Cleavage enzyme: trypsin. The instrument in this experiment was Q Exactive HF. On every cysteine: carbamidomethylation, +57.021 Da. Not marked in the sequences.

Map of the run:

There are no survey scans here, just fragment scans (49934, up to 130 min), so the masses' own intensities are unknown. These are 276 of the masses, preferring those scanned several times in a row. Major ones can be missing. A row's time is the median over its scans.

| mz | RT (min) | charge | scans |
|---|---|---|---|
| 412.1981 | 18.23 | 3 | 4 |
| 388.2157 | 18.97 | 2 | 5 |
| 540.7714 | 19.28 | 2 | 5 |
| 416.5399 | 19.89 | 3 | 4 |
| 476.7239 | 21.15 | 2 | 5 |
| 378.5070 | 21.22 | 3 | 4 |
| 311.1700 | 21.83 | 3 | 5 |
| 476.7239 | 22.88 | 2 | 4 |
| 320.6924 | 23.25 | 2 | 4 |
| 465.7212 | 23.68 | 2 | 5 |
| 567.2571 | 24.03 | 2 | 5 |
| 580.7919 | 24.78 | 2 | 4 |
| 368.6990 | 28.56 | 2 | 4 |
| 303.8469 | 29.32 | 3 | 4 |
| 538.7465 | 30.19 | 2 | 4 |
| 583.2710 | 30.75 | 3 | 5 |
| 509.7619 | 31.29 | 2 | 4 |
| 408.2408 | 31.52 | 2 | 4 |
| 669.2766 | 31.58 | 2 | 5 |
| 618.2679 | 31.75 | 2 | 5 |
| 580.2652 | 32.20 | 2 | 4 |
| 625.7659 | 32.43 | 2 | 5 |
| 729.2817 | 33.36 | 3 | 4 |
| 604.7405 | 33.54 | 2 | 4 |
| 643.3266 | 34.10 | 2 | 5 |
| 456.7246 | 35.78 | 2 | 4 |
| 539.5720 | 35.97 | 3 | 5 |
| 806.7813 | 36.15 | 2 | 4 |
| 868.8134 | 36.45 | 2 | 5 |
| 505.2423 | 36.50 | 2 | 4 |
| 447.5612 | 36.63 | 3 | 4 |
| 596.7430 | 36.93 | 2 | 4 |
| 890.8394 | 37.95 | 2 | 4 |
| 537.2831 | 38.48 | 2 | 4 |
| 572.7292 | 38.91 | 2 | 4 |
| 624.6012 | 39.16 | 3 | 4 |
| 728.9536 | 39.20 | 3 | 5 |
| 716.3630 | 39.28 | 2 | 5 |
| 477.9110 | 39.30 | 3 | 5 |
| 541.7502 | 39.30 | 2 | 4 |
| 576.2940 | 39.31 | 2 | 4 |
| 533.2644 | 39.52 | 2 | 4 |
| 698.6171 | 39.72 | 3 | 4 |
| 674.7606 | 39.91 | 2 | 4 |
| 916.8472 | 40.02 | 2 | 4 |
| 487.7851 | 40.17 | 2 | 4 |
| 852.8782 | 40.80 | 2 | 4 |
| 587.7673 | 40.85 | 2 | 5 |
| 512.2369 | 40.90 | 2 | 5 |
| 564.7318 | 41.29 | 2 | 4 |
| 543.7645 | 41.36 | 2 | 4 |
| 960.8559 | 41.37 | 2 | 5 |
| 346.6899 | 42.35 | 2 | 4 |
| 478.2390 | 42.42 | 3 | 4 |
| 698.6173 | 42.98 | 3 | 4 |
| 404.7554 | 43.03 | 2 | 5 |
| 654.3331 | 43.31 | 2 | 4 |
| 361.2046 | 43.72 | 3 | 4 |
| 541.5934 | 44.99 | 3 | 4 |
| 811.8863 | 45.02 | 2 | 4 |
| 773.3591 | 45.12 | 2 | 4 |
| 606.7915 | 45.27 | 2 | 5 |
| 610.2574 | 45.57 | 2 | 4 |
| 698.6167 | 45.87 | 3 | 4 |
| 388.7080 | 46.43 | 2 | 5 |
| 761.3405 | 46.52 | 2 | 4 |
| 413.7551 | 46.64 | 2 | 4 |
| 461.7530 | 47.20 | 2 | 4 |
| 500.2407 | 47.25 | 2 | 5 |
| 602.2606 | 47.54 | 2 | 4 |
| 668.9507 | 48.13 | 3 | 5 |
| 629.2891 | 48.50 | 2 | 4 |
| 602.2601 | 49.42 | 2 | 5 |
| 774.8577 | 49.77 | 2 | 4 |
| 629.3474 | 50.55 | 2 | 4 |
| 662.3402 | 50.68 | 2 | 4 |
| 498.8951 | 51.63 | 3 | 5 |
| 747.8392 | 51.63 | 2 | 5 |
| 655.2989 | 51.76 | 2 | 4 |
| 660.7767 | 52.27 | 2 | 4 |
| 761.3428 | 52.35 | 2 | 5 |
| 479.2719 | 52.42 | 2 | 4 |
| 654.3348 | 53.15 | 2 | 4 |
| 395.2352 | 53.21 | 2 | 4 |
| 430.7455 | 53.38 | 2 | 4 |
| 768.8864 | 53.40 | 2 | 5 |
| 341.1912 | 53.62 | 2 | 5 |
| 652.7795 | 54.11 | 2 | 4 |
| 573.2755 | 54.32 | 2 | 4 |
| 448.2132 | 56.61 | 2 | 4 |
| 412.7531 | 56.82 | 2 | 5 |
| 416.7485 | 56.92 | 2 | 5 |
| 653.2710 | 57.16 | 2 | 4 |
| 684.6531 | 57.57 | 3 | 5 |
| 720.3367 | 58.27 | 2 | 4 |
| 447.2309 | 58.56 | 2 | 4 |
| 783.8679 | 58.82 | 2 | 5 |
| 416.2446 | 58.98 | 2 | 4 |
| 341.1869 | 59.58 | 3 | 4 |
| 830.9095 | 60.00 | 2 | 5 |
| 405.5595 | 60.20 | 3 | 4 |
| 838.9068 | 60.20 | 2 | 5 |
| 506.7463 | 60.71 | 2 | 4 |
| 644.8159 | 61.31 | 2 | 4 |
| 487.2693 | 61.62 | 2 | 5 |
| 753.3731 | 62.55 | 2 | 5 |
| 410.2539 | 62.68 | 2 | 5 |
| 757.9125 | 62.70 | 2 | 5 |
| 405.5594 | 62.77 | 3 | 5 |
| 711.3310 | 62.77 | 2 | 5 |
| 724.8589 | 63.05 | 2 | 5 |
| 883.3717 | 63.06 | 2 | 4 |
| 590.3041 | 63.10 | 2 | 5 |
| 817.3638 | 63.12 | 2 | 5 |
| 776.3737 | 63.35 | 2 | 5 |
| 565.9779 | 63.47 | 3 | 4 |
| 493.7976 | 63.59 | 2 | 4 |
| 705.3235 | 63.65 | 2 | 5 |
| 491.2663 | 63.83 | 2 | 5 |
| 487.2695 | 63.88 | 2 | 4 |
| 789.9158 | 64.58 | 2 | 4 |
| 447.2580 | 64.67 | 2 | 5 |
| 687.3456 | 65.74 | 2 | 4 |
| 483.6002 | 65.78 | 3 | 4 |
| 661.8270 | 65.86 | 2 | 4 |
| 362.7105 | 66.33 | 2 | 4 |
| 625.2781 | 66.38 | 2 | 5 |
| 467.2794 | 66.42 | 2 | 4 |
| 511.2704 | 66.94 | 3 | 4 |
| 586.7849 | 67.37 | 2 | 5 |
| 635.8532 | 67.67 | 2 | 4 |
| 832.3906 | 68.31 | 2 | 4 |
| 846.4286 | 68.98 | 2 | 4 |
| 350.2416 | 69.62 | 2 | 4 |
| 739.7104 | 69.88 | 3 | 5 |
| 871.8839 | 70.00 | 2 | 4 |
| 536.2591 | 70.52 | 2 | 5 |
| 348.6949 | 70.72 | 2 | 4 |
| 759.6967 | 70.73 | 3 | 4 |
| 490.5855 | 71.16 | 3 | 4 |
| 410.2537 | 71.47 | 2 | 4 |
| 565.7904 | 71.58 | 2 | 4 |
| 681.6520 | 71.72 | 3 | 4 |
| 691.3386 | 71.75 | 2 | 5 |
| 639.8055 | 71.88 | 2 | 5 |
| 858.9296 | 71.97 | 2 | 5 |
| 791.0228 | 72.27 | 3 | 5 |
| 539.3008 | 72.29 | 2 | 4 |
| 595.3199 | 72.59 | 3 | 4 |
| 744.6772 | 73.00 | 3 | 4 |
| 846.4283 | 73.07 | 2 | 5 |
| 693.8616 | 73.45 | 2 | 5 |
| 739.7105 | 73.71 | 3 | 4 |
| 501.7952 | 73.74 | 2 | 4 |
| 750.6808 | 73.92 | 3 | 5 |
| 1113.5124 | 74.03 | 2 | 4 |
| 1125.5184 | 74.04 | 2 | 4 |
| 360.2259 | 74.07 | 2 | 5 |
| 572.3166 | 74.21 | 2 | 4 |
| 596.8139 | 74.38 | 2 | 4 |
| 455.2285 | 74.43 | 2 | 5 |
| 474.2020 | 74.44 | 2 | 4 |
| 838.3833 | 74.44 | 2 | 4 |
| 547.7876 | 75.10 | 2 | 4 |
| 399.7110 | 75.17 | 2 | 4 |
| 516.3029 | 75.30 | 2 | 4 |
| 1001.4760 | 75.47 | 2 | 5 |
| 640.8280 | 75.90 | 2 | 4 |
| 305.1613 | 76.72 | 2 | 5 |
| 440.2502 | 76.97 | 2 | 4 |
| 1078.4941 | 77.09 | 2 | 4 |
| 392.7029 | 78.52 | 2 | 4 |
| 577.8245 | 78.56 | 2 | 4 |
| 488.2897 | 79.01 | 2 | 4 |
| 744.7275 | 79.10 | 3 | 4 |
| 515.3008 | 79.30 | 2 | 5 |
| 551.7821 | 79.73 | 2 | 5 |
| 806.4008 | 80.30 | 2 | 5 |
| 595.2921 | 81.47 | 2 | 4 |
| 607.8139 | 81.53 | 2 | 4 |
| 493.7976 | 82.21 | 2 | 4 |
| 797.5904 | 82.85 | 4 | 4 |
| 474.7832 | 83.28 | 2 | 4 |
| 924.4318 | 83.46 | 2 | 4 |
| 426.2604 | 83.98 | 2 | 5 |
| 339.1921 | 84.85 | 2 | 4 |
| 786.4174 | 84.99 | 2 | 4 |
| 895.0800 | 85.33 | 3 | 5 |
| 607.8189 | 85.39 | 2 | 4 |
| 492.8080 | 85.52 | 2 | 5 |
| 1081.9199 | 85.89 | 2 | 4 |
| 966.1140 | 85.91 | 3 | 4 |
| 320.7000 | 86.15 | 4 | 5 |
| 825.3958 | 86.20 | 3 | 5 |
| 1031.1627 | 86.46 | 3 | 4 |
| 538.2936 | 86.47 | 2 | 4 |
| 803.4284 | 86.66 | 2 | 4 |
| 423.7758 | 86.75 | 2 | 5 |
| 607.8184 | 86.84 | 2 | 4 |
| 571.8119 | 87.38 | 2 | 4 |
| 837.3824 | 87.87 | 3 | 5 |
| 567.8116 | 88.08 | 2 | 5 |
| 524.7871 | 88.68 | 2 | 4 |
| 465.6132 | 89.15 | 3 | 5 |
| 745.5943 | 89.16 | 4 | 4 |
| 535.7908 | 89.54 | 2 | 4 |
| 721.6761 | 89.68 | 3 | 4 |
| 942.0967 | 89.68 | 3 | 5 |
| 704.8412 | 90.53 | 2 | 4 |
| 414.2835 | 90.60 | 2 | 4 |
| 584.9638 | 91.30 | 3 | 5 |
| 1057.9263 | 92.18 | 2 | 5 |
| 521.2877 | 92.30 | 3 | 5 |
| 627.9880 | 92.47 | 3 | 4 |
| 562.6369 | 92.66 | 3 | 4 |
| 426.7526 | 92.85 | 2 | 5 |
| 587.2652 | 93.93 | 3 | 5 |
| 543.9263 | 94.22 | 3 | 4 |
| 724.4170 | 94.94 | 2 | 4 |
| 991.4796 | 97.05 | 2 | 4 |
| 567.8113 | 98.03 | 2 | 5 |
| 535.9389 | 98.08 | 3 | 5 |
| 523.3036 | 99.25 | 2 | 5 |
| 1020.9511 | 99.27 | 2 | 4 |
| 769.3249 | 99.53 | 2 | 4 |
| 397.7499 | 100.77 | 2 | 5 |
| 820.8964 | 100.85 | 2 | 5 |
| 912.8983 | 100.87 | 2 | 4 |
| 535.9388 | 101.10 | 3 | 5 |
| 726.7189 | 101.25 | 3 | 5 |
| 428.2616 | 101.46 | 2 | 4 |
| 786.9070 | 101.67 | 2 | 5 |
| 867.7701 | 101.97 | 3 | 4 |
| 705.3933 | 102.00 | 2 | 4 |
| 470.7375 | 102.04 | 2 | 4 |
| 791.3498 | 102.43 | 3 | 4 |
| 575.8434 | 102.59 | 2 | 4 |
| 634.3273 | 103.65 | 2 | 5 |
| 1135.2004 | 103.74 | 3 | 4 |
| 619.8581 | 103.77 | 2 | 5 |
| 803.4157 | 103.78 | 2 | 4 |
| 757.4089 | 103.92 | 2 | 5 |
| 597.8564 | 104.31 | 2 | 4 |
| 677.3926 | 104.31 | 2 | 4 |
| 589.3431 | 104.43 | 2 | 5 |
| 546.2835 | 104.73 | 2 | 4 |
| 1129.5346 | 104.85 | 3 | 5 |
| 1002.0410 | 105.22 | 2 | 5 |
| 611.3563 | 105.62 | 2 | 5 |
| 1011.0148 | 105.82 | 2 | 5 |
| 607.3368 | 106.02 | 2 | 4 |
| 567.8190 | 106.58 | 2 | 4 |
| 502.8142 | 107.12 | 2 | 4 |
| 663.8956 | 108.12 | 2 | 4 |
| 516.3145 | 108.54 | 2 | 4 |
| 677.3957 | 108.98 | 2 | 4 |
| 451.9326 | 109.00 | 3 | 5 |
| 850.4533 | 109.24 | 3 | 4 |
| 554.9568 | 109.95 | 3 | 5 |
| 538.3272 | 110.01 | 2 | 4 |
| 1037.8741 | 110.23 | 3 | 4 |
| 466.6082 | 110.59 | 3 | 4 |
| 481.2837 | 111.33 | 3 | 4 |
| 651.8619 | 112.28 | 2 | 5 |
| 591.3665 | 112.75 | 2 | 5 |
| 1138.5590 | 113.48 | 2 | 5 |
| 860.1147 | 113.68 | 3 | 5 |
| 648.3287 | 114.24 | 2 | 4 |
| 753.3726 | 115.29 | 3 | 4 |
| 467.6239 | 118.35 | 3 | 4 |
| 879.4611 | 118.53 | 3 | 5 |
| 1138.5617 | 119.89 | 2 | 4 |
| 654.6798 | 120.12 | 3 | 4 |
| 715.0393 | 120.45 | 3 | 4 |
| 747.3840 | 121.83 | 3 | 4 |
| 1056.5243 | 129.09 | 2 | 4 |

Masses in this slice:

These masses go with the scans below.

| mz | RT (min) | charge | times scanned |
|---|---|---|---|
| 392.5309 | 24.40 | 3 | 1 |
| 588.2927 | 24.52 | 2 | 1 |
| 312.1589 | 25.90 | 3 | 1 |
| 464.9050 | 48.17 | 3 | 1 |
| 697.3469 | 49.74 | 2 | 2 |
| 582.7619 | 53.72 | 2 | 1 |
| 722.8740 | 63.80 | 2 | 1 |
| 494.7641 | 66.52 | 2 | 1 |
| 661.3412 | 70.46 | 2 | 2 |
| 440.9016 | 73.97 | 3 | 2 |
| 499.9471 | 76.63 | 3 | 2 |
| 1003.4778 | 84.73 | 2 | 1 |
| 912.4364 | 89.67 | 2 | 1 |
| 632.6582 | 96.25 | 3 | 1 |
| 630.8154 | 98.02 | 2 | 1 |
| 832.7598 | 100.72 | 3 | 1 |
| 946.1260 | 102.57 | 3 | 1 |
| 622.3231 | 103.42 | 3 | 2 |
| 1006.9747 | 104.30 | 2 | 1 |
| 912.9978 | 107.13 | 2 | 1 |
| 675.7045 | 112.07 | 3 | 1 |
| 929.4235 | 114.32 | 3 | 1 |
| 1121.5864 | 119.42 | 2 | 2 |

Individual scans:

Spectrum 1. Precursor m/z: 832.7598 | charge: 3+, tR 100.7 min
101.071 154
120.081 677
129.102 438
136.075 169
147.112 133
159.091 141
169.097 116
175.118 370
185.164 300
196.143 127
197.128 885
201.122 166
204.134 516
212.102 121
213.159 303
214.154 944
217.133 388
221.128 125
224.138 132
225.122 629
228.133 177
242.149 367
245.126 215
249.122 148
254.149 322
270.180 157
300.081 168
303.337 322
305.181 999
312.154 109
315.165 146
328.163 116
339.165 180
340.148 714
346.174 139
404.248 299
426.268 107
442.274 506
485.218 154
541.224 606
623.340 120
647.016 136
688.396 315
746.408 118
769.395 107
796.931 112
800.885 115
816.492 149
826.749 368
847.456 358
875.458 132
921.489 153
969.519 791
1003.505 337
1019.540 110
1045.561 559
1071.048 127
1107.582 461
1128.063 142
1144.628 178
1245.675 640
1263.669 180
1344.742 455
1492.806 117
Likeliest peptide: QLDSDPFTTFVTVNDKGQVVTGK
Match confidence: 99%
Next best: none in contention
Fragment matches: {"101.071": "a1", "120.081": "imm(F)", "129.102": "y1-H2O", "147.112": "y1", "201.122": "internal VT", "204.134": "y2", "214.154": "a2", "217.133": "internal PF-CO", "221.128": "internal FT-CO", "224.138": "b2-H2O", "225.122": "b2-NH3", "228.133": "internal QV", "242.149": "b2", "245.126": "internal PF", "249.122": "internal FT", "305.181": "y3", "315.165": "internal TVN", "328.163": "internal PFT-H2O", "339.165": "b3-H2O", "340.148": "b3-NH3", "346.174": "internal PFT", "404.248": "y4", "541.224": "b5-H2O", "623.340": "y12(2+)", "688.396": "y7", "746.408": "y14(2+)", "796.931": "y15(2+)", "816.492": "y8", "826.749": "precursor-H2O(3+)", "847.456": "y16(2+)", "969.519": "y18(2+)", "1045.561": "y10", "1128.063": "y21(2+)", "1144.628": "y11", "1245.675": "y12", "1344.742": "y13"}

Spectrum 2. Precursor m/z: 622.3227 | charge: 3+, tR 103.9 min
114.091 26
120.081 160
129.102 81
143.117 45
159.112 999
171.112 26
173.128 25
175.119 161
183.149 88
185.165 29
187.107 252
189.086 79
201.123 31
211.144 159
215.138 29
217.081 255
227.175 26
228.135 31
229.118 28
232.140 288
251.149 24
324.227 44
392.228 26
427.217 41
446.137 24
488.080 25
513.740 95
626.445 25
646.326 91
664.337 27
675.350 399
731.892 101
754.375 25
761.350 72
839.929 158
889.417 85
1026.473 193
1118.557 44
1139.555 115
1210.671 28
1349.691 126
Likeliest peptide: SVSELPILHQDWLN(deam)GR
Match confidence: 98%
Next best: none in contention
Fragment matches: {"159.112": "a2", "175.119": "y1", "183.149": "internal LP-CO", "187.107": "b2", "189.086": "internal SE-CO", "201.123": "internal LN(deam)-CO", "211.144": "internal LP", "217.081": "internal SE", "227.175": "internal IL", "229.118": "internal LN(deam)", "232.140": "y2", "251.149": "internal LH", "324.227": "internal LPI", "427.217": "internal SELP", "513.740": "y8(2+)", "646.326": "y5", "675.350": "y11(2+)", "731.892": "y12(2+)", "761.350": "y6", "839.929": "y14(2+)", "889.417": "y7", "1026.473": "y8", "1139.555": "y9", "1349.691": "y11"}

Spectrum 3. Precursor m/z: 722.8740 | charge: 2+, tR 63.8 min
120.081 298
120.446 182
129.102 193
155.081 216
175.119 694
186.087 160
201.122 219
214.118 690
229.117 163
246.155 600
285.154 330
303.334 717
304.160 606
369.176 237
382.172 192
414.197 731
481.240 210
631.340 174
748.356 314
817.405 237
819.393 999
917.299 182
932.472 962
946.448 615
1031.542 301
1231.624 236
Likeliest peptide: VNAEVLANTATDAR
Match confidence: 99%
Next best: none in contention
Fragment matches: {"175.119": "y1", "186.087": "internal NA", "201.122": "internal EV-CO", "214.118": "b2", "229.117": "internal EV", "246.155": "y2", "285.154": "b3", "414.197": "b4", "748.356": "y7", "819.393": "y8", "932.472": "y9", "1031.542": "y10", "1231.624": "y12"}

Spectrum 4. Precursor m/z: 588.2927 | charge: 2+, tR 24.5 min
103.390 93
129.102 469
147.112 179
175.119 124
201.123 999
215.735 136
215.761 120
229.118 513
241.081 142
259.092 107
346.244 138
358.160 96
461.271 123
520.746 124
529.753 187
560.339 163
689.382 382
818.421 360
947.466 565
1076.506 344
Likeliest peptide: VEEEEVDAKK
Match confidence: 99%
Next best: none in contention
Fragment matches: {"129.102": "y1-H2O", "147.112": "y1", "201.123": "a2", "229.118": "b2", "241.081": "internal EE-H2O", "259.092": "internal EE", "346.244": "y3", "358.160": "b3", "461.271": "y4", "529.753": "y9-H2O(2+)", "560.339": "y5", "689.382": "y6", "818.421": "y7", "947.466": "y8", "1076.506": "y9"}

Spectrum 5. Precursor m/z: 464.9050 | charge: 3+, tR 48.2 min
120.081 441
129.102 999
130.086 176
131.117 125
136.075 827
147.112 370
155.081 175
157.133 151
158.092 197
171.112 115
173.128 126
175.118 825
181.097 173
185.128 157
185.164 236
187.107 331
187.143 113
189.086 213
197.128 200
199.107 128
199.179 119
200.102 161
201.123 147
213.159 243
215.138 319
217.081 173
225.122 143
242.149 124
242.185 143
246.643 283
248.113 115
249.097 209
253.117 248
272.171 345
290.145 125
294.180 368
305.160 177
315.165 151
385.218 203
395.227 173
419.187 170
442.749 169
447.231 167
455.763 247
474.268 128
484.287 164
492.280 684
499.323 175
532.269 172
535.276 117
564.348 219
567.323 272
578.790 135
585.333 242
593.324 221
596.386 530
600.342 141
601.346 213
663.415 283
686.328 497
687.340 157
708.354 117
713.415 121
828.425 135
Likeliest peptide: LKDVNDDTPTFK
Match confidence: 99%
Next best: none in contention
Fragment matches: {"120.081": "imm(F)", "129.102": "y1-H2O", "130.086": "y1-NH3", "147.112": "y1", "242.185": "b2", "246.643": "y4(2+)", "294.180": "y2", "395.227": "y3", "474.268": "y4-H2O", "492.280": "y4", "593.324": "y5", "708.354": "y6"}

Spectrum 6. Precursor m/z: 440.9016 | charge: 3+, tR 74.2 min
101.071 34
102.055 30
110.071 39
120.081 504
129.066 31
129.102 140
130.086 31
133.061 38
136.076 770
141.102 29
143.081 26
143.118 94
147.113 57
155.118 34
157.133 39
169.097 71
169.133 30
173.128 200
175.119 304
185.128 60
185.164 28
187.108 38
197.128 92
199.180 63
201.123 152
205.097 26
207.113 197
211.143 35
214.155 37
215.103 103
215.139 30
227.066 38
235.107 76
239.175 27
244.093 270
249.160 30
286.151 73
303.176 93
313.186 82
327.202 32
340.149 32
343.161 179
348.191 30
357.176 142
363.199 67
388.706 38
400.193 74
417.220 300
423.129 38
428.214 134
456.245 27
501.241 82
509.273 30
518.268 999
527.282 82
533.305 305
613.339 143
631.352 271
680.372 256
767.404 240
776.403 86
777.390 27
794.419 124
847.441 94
Likeliest peptide: VDQLAYLTNQR
Match confidence: 99%
Next best: none in contention
Fragment matches: {"101.071": "imm(Q)", "136.076": "imm(Y)", "157.133": "internal LA-CO", "175.119": "y1", "185.128": "internal LA", "187.108": "a2", "197.128": "internal LT-H2O", "207.113": "internal AY-CO", "215.103": "b2", "215.139": "internal LT", "235.107": "internal AY", "244.093": "internal DQ", "286.151": "y2-NH3", "303.176": "y2", "313.186": "internal QLA", "343.161": "b3", "348.191": "internal LAY", "357.176": "internal DQL", "388.706": "y6-H2O(2+)", "400.193": "y3-NH3", "417.220": "y3", "428.214": "internal DQLA", "456.245": "b4", "501.241": "y4-NH3", "509.273": "b5-H2O", "518.268": "y4", "527.282": "b5", "613.339": "y5-H2O", "631.352": "y5", "776.403": "y6-H2O", "777.390": "y6-NH3", "794.419": "y6", "847.441": "y7-H2O"}

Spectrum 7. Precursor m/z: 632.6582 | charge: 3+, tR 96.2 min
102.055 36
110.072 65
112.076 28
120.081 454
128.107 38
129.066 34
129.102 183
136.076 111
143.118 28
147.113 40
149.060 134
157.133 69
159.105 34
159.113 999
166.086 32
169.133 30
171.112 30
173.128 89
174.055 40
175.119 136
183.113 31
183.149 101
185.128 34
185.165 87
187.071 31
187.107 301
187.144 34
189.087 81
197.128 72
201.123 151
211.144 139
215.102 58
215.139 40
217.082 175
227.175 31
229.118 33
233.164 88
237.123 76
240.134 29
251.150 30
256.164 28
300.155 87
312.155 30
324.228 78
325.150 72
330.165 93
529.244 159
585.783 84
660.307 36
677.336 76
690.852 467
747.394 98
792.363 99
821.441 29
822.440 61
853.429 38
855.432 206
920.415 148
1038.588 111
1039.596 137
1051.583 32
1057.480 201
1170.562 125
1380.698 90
Against scan 2, the neutral mass is about 31.01 Da heavier. The peaks in common include scan 2's b2 and y1. Shifted by that mass, divided by the ion's charge: scan 2's y5 to 677.336, y6 to 792.363, y7 to 920.415, y8 to 1057.480, y8(2+) to 529.244.
Likeliest peptide: SVSELPILHQDW(diox)LNGR
Match confidence: 85%
Next best: something else - 15%
Fragment matches: {"102.055": "imm(E)", "110.072": "imm(H)", "159.113": "a2", "175.119": "y1", "183.149": "internal LP-CO", "187.107": "b2", "189.087": "internal SE-CO", "211.144": "internal LP", "217.082": "internal SE", "227.175": "internal IL", "251.150": "internal LH", "312.155": "internal SEL-H2O", "324.228": "internal LPI", "330.165": "internal SEL", "529.244": "y8(2+)", "585.783": "y9(2+)", "660.307": "y5-NH3", "677.336": "y5", "690.852": "y11(2+)", "747.394": "y12(2+)", "792.363": "y6", "855.432": "y14(2+)", "920.415": "y7", "1057.480": "y8", "1170.562": "y9", "1380.698": "y11"}

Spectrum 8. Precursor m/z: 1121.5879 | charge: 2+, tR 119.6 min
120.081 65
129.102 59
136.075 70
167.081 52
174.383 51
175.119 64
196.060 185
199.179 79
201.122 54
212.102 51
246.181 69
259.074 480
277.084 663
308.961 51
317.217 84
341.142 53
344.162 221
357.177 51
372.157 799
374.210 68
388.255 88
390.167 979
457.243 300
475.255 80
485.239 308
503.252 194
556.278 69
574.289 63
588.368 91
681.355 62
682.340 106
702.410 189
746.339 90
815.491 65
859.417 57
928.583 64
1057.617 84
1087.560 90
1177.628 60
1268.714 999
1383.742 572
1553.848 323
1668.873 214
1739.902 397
Likeliest peptide: EM(ox)LIADGIDPNELLNSLAAVK
Match confidence: 99%
Next best: none in contention
Fragment matches: {"129.102": "y1-H2O", "201.122": "internal SL", "212.102": "internal PN", "246.181": "y2", "259.074": "b2-H2O", "277.084": "b2", "317.217": "y3", "341.142": "internal PNE", "357.177": "internal NEL", "372.157": "b3-H2O", "374.210": "internal M(ox)LI", "388.255": "y4", "390.167": "b3", "475.255": "a4", "485.239": "b4-H2O", "503.252": "b4", "556.278": "b5-H2O", "574.289": "b5", "588.368": "y6", "681.355": "internal PNELLN", "682.340": "b7-CH4SO", "702.410": "y7", "746.339": "b7", "815.491": "y8", "859.417": "b8", "928.583": "y9", "1057.617": "y10", "1268.714": "y12", "1383.742": "y13", "1553.848": "y15", "1668.873": "y16", "1739.902": "y17"}

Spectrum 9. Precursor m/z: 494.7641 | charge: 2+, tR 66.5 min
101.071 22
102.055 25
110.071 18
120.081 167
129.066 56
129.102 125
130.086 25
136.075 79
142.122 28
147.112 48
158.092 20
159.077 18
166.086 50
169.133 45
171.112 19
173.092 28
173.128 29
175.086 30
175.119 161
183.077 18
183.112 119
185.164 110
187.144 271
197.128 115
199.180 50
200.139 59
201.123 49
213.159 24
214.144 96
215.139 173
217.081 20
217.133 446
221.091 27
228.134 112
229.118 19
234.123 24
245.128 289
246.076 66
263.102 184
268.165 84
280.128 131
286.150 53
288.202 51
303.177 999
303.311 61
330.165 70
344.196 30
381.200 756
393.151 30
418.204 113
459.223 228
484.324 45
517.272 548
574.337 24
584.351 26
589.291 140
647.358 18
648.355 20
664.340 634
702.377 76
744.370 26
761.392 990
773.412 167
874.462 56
Likeliest peptide: AGVPFVDQR
Match confidence: 99%
Next best: none in contention
Fragment matches: {"101.071": "a2", "120.081": "imm(F)", "129.066": "b2", "158.092": "y1-NH3", "169.133": "internal VP-CO", "175.119": "y1", "197.128": "internal VP", "200.139": "a3", "217.133": "internal PF-CO", "228.134": "b3", "245.128": "internal PF", "286.150": "y2-NH3", "303.177": "y2", "344.196": "internal VPF", "381.200": "y6(2+)", "418.204": "y3", "459.223": "internal PFVD", "517.272": "y4", "664.340": "y5", "744.370": "y6-NH3", "761.392": "y6"}

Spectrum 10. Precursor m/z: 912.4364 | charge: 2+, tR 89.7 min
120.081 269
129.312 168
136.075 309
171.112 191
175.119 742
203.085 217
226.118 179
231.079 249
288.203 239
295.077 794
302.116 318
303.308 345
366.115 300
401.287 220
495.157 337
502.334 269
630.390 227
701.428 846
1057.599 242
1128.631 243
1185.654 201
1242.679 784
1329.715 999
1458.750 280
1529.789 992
Likeliest peptide: M(ox)M(ox)AESGGADQIAQTLIR
Match confidence: 99%
Next best: none in contention
Fragment matches: {"175.119": "y1", "231.079": "b2-CH4SO", "288.203": "y2", "295.077": "b2", "302.116": "b3-CH4SO", "366.115": "b3", "401.287": "y3", "495.157": "b4", "502.334": "y4", "630.390": "y5", "701.428": "y6", "1057.599": "y9", "1128.631": "y10", "1185.654": "y11", "1242.679": "y12", "1329.715": "y13", "1458.750": "y14", "1529.789": "y15"}

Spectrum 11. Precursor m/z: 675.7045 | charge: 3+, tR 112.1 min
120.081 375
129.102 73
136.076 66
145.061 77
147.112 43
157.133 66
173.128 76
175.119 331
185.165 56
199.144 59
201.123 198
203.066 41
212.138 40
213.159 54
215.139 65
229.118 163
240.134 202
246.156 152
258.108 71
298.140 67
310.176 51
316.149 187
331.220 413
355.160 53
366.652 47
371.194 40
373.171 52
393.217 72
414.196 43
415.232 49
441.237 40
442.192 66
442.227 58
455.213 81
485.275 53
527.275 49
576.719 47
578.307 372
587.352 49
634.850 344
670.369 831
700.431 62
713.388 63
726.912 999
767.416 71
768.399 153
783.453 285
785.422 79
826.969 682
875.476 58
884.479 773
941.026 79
Likeliest peptide: GSIDSLLALGEAIPLEDRR
Match confidence: 99%
Next best: none in contention
Fragment matches: {"145.061": "b2", "173.128": "internal SI-CO", "175.119": "y1", "201.123": "internal SI", "203.066": "internal DS", "229.118": "internal ID", "240.134": "b3-H2O", "258.108": "internal GEA", "298.140": "internal SID-H2O", "316.149": "internal SID", "331.220": "y2", "355.160": "b4-H2O", "371.194": "internal ALGE", "373.171": "b4", "393.217": "y6(2+)", "442.192": "b5-H2O", "455.213": "internal PLED", "485.275": "y8(2+)", "578.307": "y10(2+)", "634.850": "y11(2+)", "670.369": "y12(2+)", "726.912": "y13(2+)", "767.416": "y6-H2O", "768.399": "y6-NH3", "783.453": "y14(2+)", "785.422": "y6", "826.969": "y15(2+)", "875.476": "y16-H2O(2+)", "884.479": "y16(2+)", "941.026": "y17(2+)"}

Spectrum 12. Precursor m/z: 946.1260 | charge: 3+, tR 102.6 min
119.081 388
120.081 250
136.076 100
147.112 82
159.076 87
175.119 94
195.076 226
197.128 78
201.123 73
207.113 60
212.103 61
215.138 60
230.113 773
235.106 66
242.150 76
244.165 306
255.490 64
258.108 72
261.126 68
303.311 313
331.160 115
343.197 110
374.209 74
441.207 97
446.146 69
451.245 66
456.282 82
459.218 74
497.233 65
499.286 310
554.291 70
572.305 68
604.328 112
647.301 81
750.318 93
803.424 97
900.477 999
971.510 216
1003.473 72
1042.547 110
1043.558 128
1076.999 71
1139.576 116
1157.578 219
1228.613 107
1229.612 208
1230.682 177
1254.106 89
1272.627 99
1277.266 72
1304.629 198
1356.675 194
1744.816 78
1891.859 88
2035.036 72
Likeliest peptide: TQTGALIM(ox)IFDSADGAADAAPAQAEEKK
Match confidence: 99%
Next best: none in contention
Fragment matches: {"120.081": "imm(F)", "147.112": "y1", "159.076": "internal TG", "212.103": "b2-H2O", "230.113": "b2", "242.150": "internal GAL", "258.108": "internal AAD", "261.126": "internal IM(ox)", "331.160": "b3", "343.197": "internal TGAL", "374.209": "internal LIM(ox)", "441.207": "b5-H2O", "459.218": "b5", "497.233": "internal PAQAE", "554.291": "b6-H2O", "572.305": "b6", "604.328": "y5", "803.424": "y7", "900.477": "y8", "971.510": "y9", "1042.547": "y10", "1043.558": "y10 13C", "1139.576": "y11-H2O", "1157.578": "y11", "1228.613": "y12", "1356.675": "y14", "1891.859": "y19"}

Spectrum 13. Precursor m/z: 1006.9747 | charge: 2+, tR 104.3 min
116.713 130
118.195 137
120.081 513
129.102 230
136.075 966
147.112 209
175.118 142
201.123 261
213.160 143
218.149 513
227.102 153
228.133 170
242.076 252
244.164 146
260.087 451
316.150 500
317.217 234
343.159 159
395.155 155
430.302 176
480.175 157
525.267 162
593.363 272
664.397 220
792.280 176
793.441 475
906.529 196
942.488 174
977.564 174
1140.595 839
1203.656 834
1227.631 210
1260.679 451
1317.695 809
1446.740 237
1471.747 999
Likeliest peptide: DSGYGSEGGPEALEAYLVAK
Match confidence: 99%
Next best: none in contention
Fragment matches: {"129.102": "y1-H2O", "136.075": "imm(Y)", "147.112": "y1", "201.123": "y2-NH3", "213.160": "internal LV", "218.149": "y2", "227.102": "internal PE", "242.076": "b3-H2O", "260.087": "b3", "317.217": "y3", "430.302": "y4", "480.175": "b5", "593.363": "y5", "664.397": "y6", "792.280": "b9-H2O", "793.441": "y7", "906.529": "y8", "977.564": "y9", "1203.656": "y11", "1260.679": "y12", "1317.695": "y13", "1446.740": "y14"}
Another precursor seems to contribute: SLDINPFSPIGVDEQQVR (2+), giving y1 175.118, b3 316.150, y10 1140.595, y11 1227.631, y13 1471.747

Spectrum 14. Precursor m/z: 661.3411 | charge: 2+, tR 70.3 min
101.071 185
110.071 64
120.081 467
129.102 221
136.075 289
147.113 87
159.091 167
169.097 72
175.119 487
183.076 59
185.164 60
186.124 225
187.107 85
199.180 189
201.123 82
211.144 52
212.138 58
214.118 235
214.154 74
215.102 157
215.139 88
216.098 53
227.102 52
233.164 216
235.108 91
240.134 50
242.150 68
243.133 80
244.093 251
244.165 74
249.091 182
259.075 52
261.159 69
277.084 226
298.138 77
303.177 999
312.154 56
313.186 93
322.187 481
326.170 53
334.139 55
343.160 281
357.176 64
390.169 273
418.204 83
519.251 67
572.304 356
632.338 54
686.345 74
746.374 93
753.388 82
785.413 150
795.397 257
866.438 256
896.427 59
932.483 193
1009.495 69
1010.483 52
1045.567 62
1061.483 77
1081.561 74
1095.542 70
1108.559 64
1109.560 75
Compared with scan 6, the neutral mass is about 0.98 Da heavier. The peaks in common include scan 6's b2, b3, y1 and y2. Moved by the same mass: that scan's y3 to 418.204, y4 to 519.251, y5 to 632.338, y6 to 795.397.
Likeliest peptide: VDQLAYLTN(deam)QR
Match confidence: 98%
Next best: none in contention
Fragment matches: {"101.071": "imm(Q)", "136.075": "imm(Y)", "175.119": "y1", "187.107": "a2", "215.102": "b2", "303.177": "y2", "313.186": "internal QLA", "343.160": "b3", "357.176": "internal DQL", "418.204": "y3", "519.251": "y4", "632.338": "y5", "785.413": "b7-H2O", "795.397": "y6", "866.438": "y7"}

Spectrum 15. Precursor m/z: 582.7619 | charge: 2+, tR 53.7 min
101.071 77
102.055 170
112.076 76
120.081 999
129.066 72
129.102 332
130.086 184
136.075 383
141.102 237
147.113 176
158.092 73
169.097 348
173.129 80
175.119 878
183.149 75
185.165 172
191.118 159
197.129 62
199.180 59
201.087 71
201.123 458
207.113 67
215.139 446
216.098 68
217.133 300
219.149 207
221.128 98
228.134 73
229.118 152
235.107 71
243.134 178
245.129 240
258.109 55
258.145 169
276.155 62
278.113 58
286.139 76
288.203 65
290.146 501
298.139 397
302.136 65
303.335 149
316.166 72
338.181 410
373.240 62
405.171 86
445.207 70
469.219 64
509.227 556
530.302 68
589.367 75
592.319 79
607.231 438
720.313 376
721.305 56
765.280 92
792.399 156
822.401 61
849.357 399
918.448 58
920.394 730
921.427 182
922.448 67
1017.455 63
Likeliest peptide: FPAEISDDDR
Match confidence: 99%
Next best: none in contention
Fragment matches: {"102.055": "imm(E)", "120.081": "imm(F)", "141.102": "internal PA-CO", "158.092": "y1-NH3", "169.097": "internal PA", "173.129": "internal IS-CO", "175.119": "y1", "201.087": "internal AE", "201.123": "internal IS", "215.139": "internal EI-CO", "217.133": "a2", "243.134": "internal EI", "245.129": "b2", "290.146": "y2", "298.139": "internal PAE", "316.166": "b3", "405.171": "y3", "445.207": "b4", "509.227": "y9(2+)", "607.231": "y5", "720.313": "y6", "849.357": "y7", "920.394": "y8", "1017.455": "y9"}

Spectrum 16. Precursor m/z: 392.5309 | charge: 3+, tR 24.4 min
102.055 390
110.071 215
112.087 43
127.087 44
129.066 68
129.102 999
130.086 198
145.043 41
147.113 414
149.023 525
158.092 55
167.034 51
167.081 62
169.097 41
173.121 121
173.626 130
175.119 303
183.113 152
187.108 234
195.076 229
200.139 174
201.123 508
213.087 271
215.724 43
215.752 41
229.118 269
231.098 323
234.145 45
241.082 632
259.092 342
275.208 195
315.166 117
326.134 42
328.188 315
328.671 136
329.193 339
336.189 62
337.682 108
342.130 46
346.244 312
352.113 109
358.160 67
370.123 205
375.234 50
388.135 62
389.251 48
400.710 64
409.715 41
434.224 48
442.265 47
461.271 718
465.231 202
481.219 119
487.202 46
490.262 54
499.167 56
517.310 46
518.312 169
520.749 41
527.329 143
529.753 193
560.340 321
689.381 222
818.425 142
Same neutral mass as scan 4, at another charge and at about the same time. The peaks in common include that scan's b2, b3, y1, y3, y4, y5, y6 and y7.
Likeliest peptide: VEEEEVDAKK
Match confidence: 99%
Next best: none in contention
Fragment matches: {"102.055": "imm(E)", "129.102": "y1-H2O", "130.086": "y1-NH3", "147.113": "y1", "173.626": "y3(2+)", "201.123": "a2", "229.118": "b2", "275.208": "y2", "315.166": "internal DAK", "336.189": "y6-H2O(2+)", "346.244": "y3", "358.160": "b3", "370.123": "internal EEE-H2O", "388.135": "internal EEE", "400.710": "y7-H2O(2+)", "409.715": "y7(2+)", "461.271": "y4", "465.231": "y8-H2O(2+)", "487.202": "b4", "529.753": "y9-H2O(2+)", "560.340": "y5", "689.381": "y6", "818.425": "y7"}

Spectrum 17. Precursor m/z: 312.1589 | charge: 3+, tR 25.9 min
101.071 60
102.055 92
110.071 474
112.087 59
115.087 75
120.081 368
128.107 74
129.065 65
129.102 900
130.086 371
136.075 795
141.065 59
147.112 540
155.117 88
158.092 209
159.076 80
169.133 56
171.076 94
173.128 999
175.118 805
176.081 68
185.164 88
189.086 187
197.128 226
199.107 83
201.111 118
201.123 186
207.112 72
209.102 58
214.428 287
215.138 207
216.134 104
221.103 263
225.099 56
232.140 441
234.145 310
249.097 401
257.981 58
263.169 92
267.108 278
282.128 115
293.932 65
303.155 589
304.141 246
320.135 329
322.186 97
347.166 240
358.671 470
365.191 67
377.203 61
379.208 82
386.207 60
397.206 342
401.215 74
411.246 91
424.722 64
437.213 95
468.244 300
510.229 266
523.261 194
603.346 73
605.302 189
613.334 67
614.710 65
Likeliest peptide: SLEHAYSK
Match confidence: 99%
Next best: none in contention
Fragment matches: {"102.055": "imm(E)", "110.071": "imm(H)", "129.102": "y1-H2O", "130.086": "y1-NH3", "136.075": "imm(Y)", "147.112": "y1", "173.128": "a2", "199.107": "y3(2+)", "201.123": "b2", "209.102": "internal HA", "216.134": "y2-H2O", "234.145": "y2", "249.097": "internal EH-H2O", "267.108": "internal EH", "303.155": "y5(2+)", "358.671": "y6-H2O(2+)", "397.206": "y3", "468.244": "y4", "605.302": "y5"}

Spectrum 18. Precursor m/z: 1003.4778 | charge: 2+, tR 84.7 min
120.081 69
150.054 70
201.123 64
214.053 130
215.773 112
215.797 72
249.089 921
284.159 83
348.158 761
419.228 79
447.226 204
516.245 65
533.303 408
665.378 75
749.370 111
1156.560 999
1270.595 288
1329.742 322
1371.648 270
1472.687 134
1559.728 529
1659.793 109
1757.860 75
Likeliest peptide: TM(ox)VVSTTNPYFTDTGISR
Match confidence: 99%
Next best: none in contention
Fragment matches: {"120.081": "imm(F)", "201.123": "internal IS", "249.089": "b2", "284.159": "b3-CH4SO", "348.158": "b3", "419.228": "a4", "447.226": "b4", "516.245": "b5-H2O", "533.303": "y5", "749.370": "y7", "1156.560": "y10", "1270.595": "y11", "1371.648": "y12", "1472.687": "y13", "1559.728": "y14", "1757.860": "y16"}

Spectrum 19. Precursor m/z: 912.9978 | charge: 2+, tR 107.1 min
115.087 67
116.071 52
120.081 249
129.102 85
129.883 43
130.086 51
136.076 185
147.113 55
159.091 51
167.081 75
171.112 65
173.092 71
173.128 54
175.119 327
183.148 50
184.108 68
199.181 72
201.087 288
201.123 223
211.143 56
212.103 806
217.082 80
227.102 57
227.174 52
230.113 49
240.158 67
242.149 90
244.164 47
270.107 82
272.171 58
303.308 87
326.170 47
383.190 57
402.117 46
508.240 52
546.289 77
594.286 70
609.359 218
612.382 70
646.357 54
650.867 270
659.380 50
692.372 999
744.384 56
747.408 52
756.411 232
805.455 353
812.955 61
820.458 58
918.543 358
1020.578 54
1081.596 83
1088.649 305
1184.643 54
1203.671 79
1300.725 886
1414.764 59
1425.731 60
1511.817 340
Likeliest peptide: AELPNPDGLLLPGTYVR
Match confidence: 99%
Next best: none in contention
Fragment matches: {"136.076": "imm(Y)", "171.112": "internal GL", "173.092": "a2", "175.119": "y1", "183.148": "internal LP-CO", "184.108": "internal PN-CO", "199.181": "internal LL-CO", "201.087": "b2", "211.143": "internal LP", "212.103": "internal PN", "227.174": "internal LL", "270.107": "internal PDG", "383.190": "internal PDGL", "508.240": "b5-NH3", "594.286": "internal PNPDGL", "609.359": "internal PDGLLL", "650.867": "y12(2+)", "692.372": "y6", "747.408": "y14-H2O(2+)", "756.411": "y14(2+)", "805.455": "y7", "812.955": "y15(2+)", "918.543": "y8", "1088.649": "y10", "1203.671": "y11", "1300.725": "y12", "1414.764": "y13", "1511.817": "y14"}

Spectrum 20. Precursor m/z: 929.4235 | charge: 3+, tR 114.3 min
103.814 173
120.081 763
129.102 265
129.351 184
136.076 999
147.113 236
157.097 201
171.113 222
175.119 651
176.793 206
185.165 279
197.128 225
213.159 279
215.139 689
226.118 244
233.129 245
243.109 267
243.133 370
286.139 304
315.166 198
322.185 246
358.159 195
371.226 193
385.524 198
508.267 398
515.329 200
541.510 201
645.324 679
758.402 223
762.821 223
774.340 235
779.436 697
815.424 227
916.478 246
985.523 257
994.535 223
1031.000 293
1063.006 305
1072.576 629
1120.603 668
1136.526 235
Likeliest peptide: LEDTGM(ox)GEQM(ox)QEYAVSQVLHWFR
Match confidence: 90%
Next best: none in contention
Fragment matches: {"120.081": "imm(F)", "136.076": "imm(Y)", "171.113": "internal AV", "175.119": "y1", "185.165": "internal VL-CO", "213.159": "internal VL", "215.139": "a2", "243.133": "b2", "315.166": "internal VSQ", "322.185": "y2", "358.159": "b3", "508.267": "y3", "645.324": "y4", "758.402": "y5", "985.523": "y7", "1072.576": "y8"}

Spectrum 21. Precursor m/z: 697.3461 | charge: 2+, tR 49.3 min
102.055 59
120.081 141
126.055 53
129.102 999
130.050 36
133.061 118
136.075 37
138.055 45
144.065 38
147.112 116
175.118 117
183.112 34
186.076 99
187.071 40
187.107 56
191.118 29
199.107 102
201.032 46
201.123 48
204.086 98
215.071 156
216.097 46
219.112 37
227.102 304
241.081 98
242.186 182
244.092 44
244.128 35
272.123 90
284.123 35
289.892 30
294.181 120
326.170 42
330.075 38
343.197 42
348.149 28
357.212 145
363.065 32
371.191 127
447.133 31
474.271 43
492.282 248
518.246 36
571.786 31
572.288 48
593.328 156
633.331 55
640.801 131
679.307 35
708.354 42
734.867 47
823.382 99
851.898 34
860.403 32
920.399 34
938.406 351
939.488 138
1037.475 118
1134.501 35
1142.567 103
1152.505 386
Compared with scan 5, the neutral mass is about 0.98 Da heavier. Shared peaks include that scan's b2, y1, y2, y4, y5 and y6.
Likeliest peptide: LKDVN(deam)DDTPTFK
Match confidence: 99%
Next best: none in contention
Fragment matches: {"120.081": "imm(F)", "129.102": "y1-H2O", "147.112": "y1", "242.186": "b2", "294.181": "y2", "343.197": "internal KDV", "357.212": "b3", "447.133": "internal N(deam)DDT", "474.271": "y4-H2O", "492.282": "y4", "593.328": "y5", "640.801": "y11(2+)", "708.354": "y6", "823.382": "y7", "920.399": "y8-H2O", "938.406": "y8", "1037.475": "y9", "1134.501": "y10-H2O", "1152.505": "y10"}

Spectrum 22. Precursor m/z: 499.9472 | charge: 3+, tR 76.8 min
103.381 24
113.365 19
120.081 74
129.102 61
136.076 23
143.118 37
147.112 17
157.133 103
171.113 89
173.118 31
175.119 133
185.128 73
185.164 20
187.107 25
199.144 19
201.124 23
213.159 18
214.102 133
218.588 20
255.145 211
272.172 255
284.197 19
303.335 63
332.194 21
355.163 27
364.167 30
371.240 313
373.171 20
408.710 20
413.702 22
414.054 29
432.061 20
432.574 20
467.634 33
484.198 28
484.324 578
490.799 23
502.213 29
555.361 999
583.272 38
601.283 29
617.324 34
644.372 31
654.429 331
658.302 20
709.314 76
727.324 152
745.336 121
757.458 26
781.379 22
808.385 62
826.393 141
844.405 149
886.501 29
Likeliest peptide: EDKEVGSVVAIVPR
Match confidence: 99%
Next best: none in contention
Fragment matches: {"143.118": "internal VA-CO", "157.133": "internal AI-CO", "171.113": "internal VA", "175.119": "y1", "185.128": "internal AI", "185.164": "internal IV-CO", "187.107": "internal SV", "199.144": "internal VV", "213.159": "internal IV", "255.145": "y2-NH3", "272.172": "y2", "284.197": "internal VAI", "355.163": "b3-H2O", "364.167": "b7-H2O(2+)", "371.240": "y3", "373.171": "b3", "413.702": "b8-H2O(2+)", "484.198": "b4-H2O", "484.324": "y4", "502.213": "b4", "555.361": "y5", "583.272": "b5-H2O", "601.283": "b5", "654.429": "y6", "658.302": "b6", "727.324": "b7-H2O", "745.336": "b7", "826.393": "b8-H2O", "844.405": "b8"}

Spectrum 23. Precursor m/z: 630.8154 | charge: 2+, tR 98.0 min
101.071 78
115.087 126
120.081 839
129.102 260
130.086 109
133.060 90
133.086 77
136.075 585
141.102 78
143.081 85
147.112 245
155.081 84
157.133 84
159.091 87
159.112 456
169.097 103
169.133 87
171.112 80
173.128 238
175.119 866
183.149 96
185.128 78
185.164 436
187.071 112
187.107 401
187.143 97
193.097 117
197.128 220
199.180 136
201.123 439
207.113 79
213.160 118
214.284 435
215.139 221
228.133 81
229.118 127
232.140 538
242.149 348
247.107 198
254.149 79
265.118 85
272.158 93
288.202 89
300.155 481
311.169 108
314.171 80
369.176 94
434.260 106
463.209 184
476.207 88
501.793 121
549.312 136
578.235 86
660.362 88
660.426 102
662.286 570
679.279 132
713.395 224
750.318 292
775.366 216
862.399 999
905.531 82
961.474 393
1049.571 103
Likeliest peptide: ADIVSLWEDGR
Match confidence: 99%
Next best: none in contention
Fragment matches: {"159.091": "imm(W)", "175.119": "y1", "187.071": "b2", "232.140": "y2", "272.158": "a3", "300.155": "b3", "476.207": "y4", "662.286": "y5", "775.366": "y6", "862.399": "y7", "961.474": "y8"}

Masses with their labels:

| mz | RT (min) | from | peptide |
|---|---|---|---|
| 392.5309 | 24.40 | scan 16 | VEEEEVDAKK |
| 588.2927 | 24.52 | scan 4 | VEEEEVDAKK |
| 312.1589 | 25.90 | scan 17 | SLEHAYSK |
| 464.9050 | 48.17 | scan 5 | LKDVNDDTPTFK |
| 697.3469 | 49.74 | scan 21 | LKDVN(deam)DDTPTFK |
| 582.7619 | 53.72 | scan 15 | FPAEISDDDR |
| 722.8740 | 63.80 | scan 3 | VNAEVLANTATDAR |
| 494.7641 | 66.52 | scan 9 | AGVPFVDQR |
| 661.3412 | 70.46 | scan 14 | VDQLAYLTN(deam)QR |
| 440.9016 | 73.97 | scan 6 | VDQLAYLTNQR |
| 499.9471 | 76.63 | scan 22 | EDKEVGSVVAIVPR |
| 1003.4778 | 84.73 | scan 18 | TM(ox)VVSTTNPYFTDTGISR |
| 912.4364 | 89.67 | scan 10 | M(ox)M(ox)AESGGADQIAQTLIR |
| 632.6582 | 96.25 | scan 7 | SVSELPILHQDW(diox)LNGR |
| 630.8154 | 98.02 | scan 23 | ADIVSLWEDGR |
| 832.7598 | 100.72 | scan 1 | QLDSDPFTTFVTVNDKGQVVTGK |
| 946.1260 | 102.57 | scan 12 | TQTGALIM(ox)IFDSADGAADAAPAQAEEKK |
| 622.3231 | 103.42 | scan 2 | SVSELPILHQDWLN(deam)GR |
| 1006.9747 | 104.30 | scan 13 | DSGYGSEGGPEALEAYLVAK |
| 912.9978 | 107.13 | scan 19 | AELPNPDGLLLPGTYVR |
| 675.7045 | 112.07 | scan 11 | GSIDSLLALGEAIPLEDRR |
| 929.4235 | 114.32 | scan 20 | LEDTGM(ox)GEQM(ox)QEYAVSQVLHWFR |
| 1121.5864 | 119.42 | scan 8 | EM(ox)LIADGIDPNELLNSLAAVK |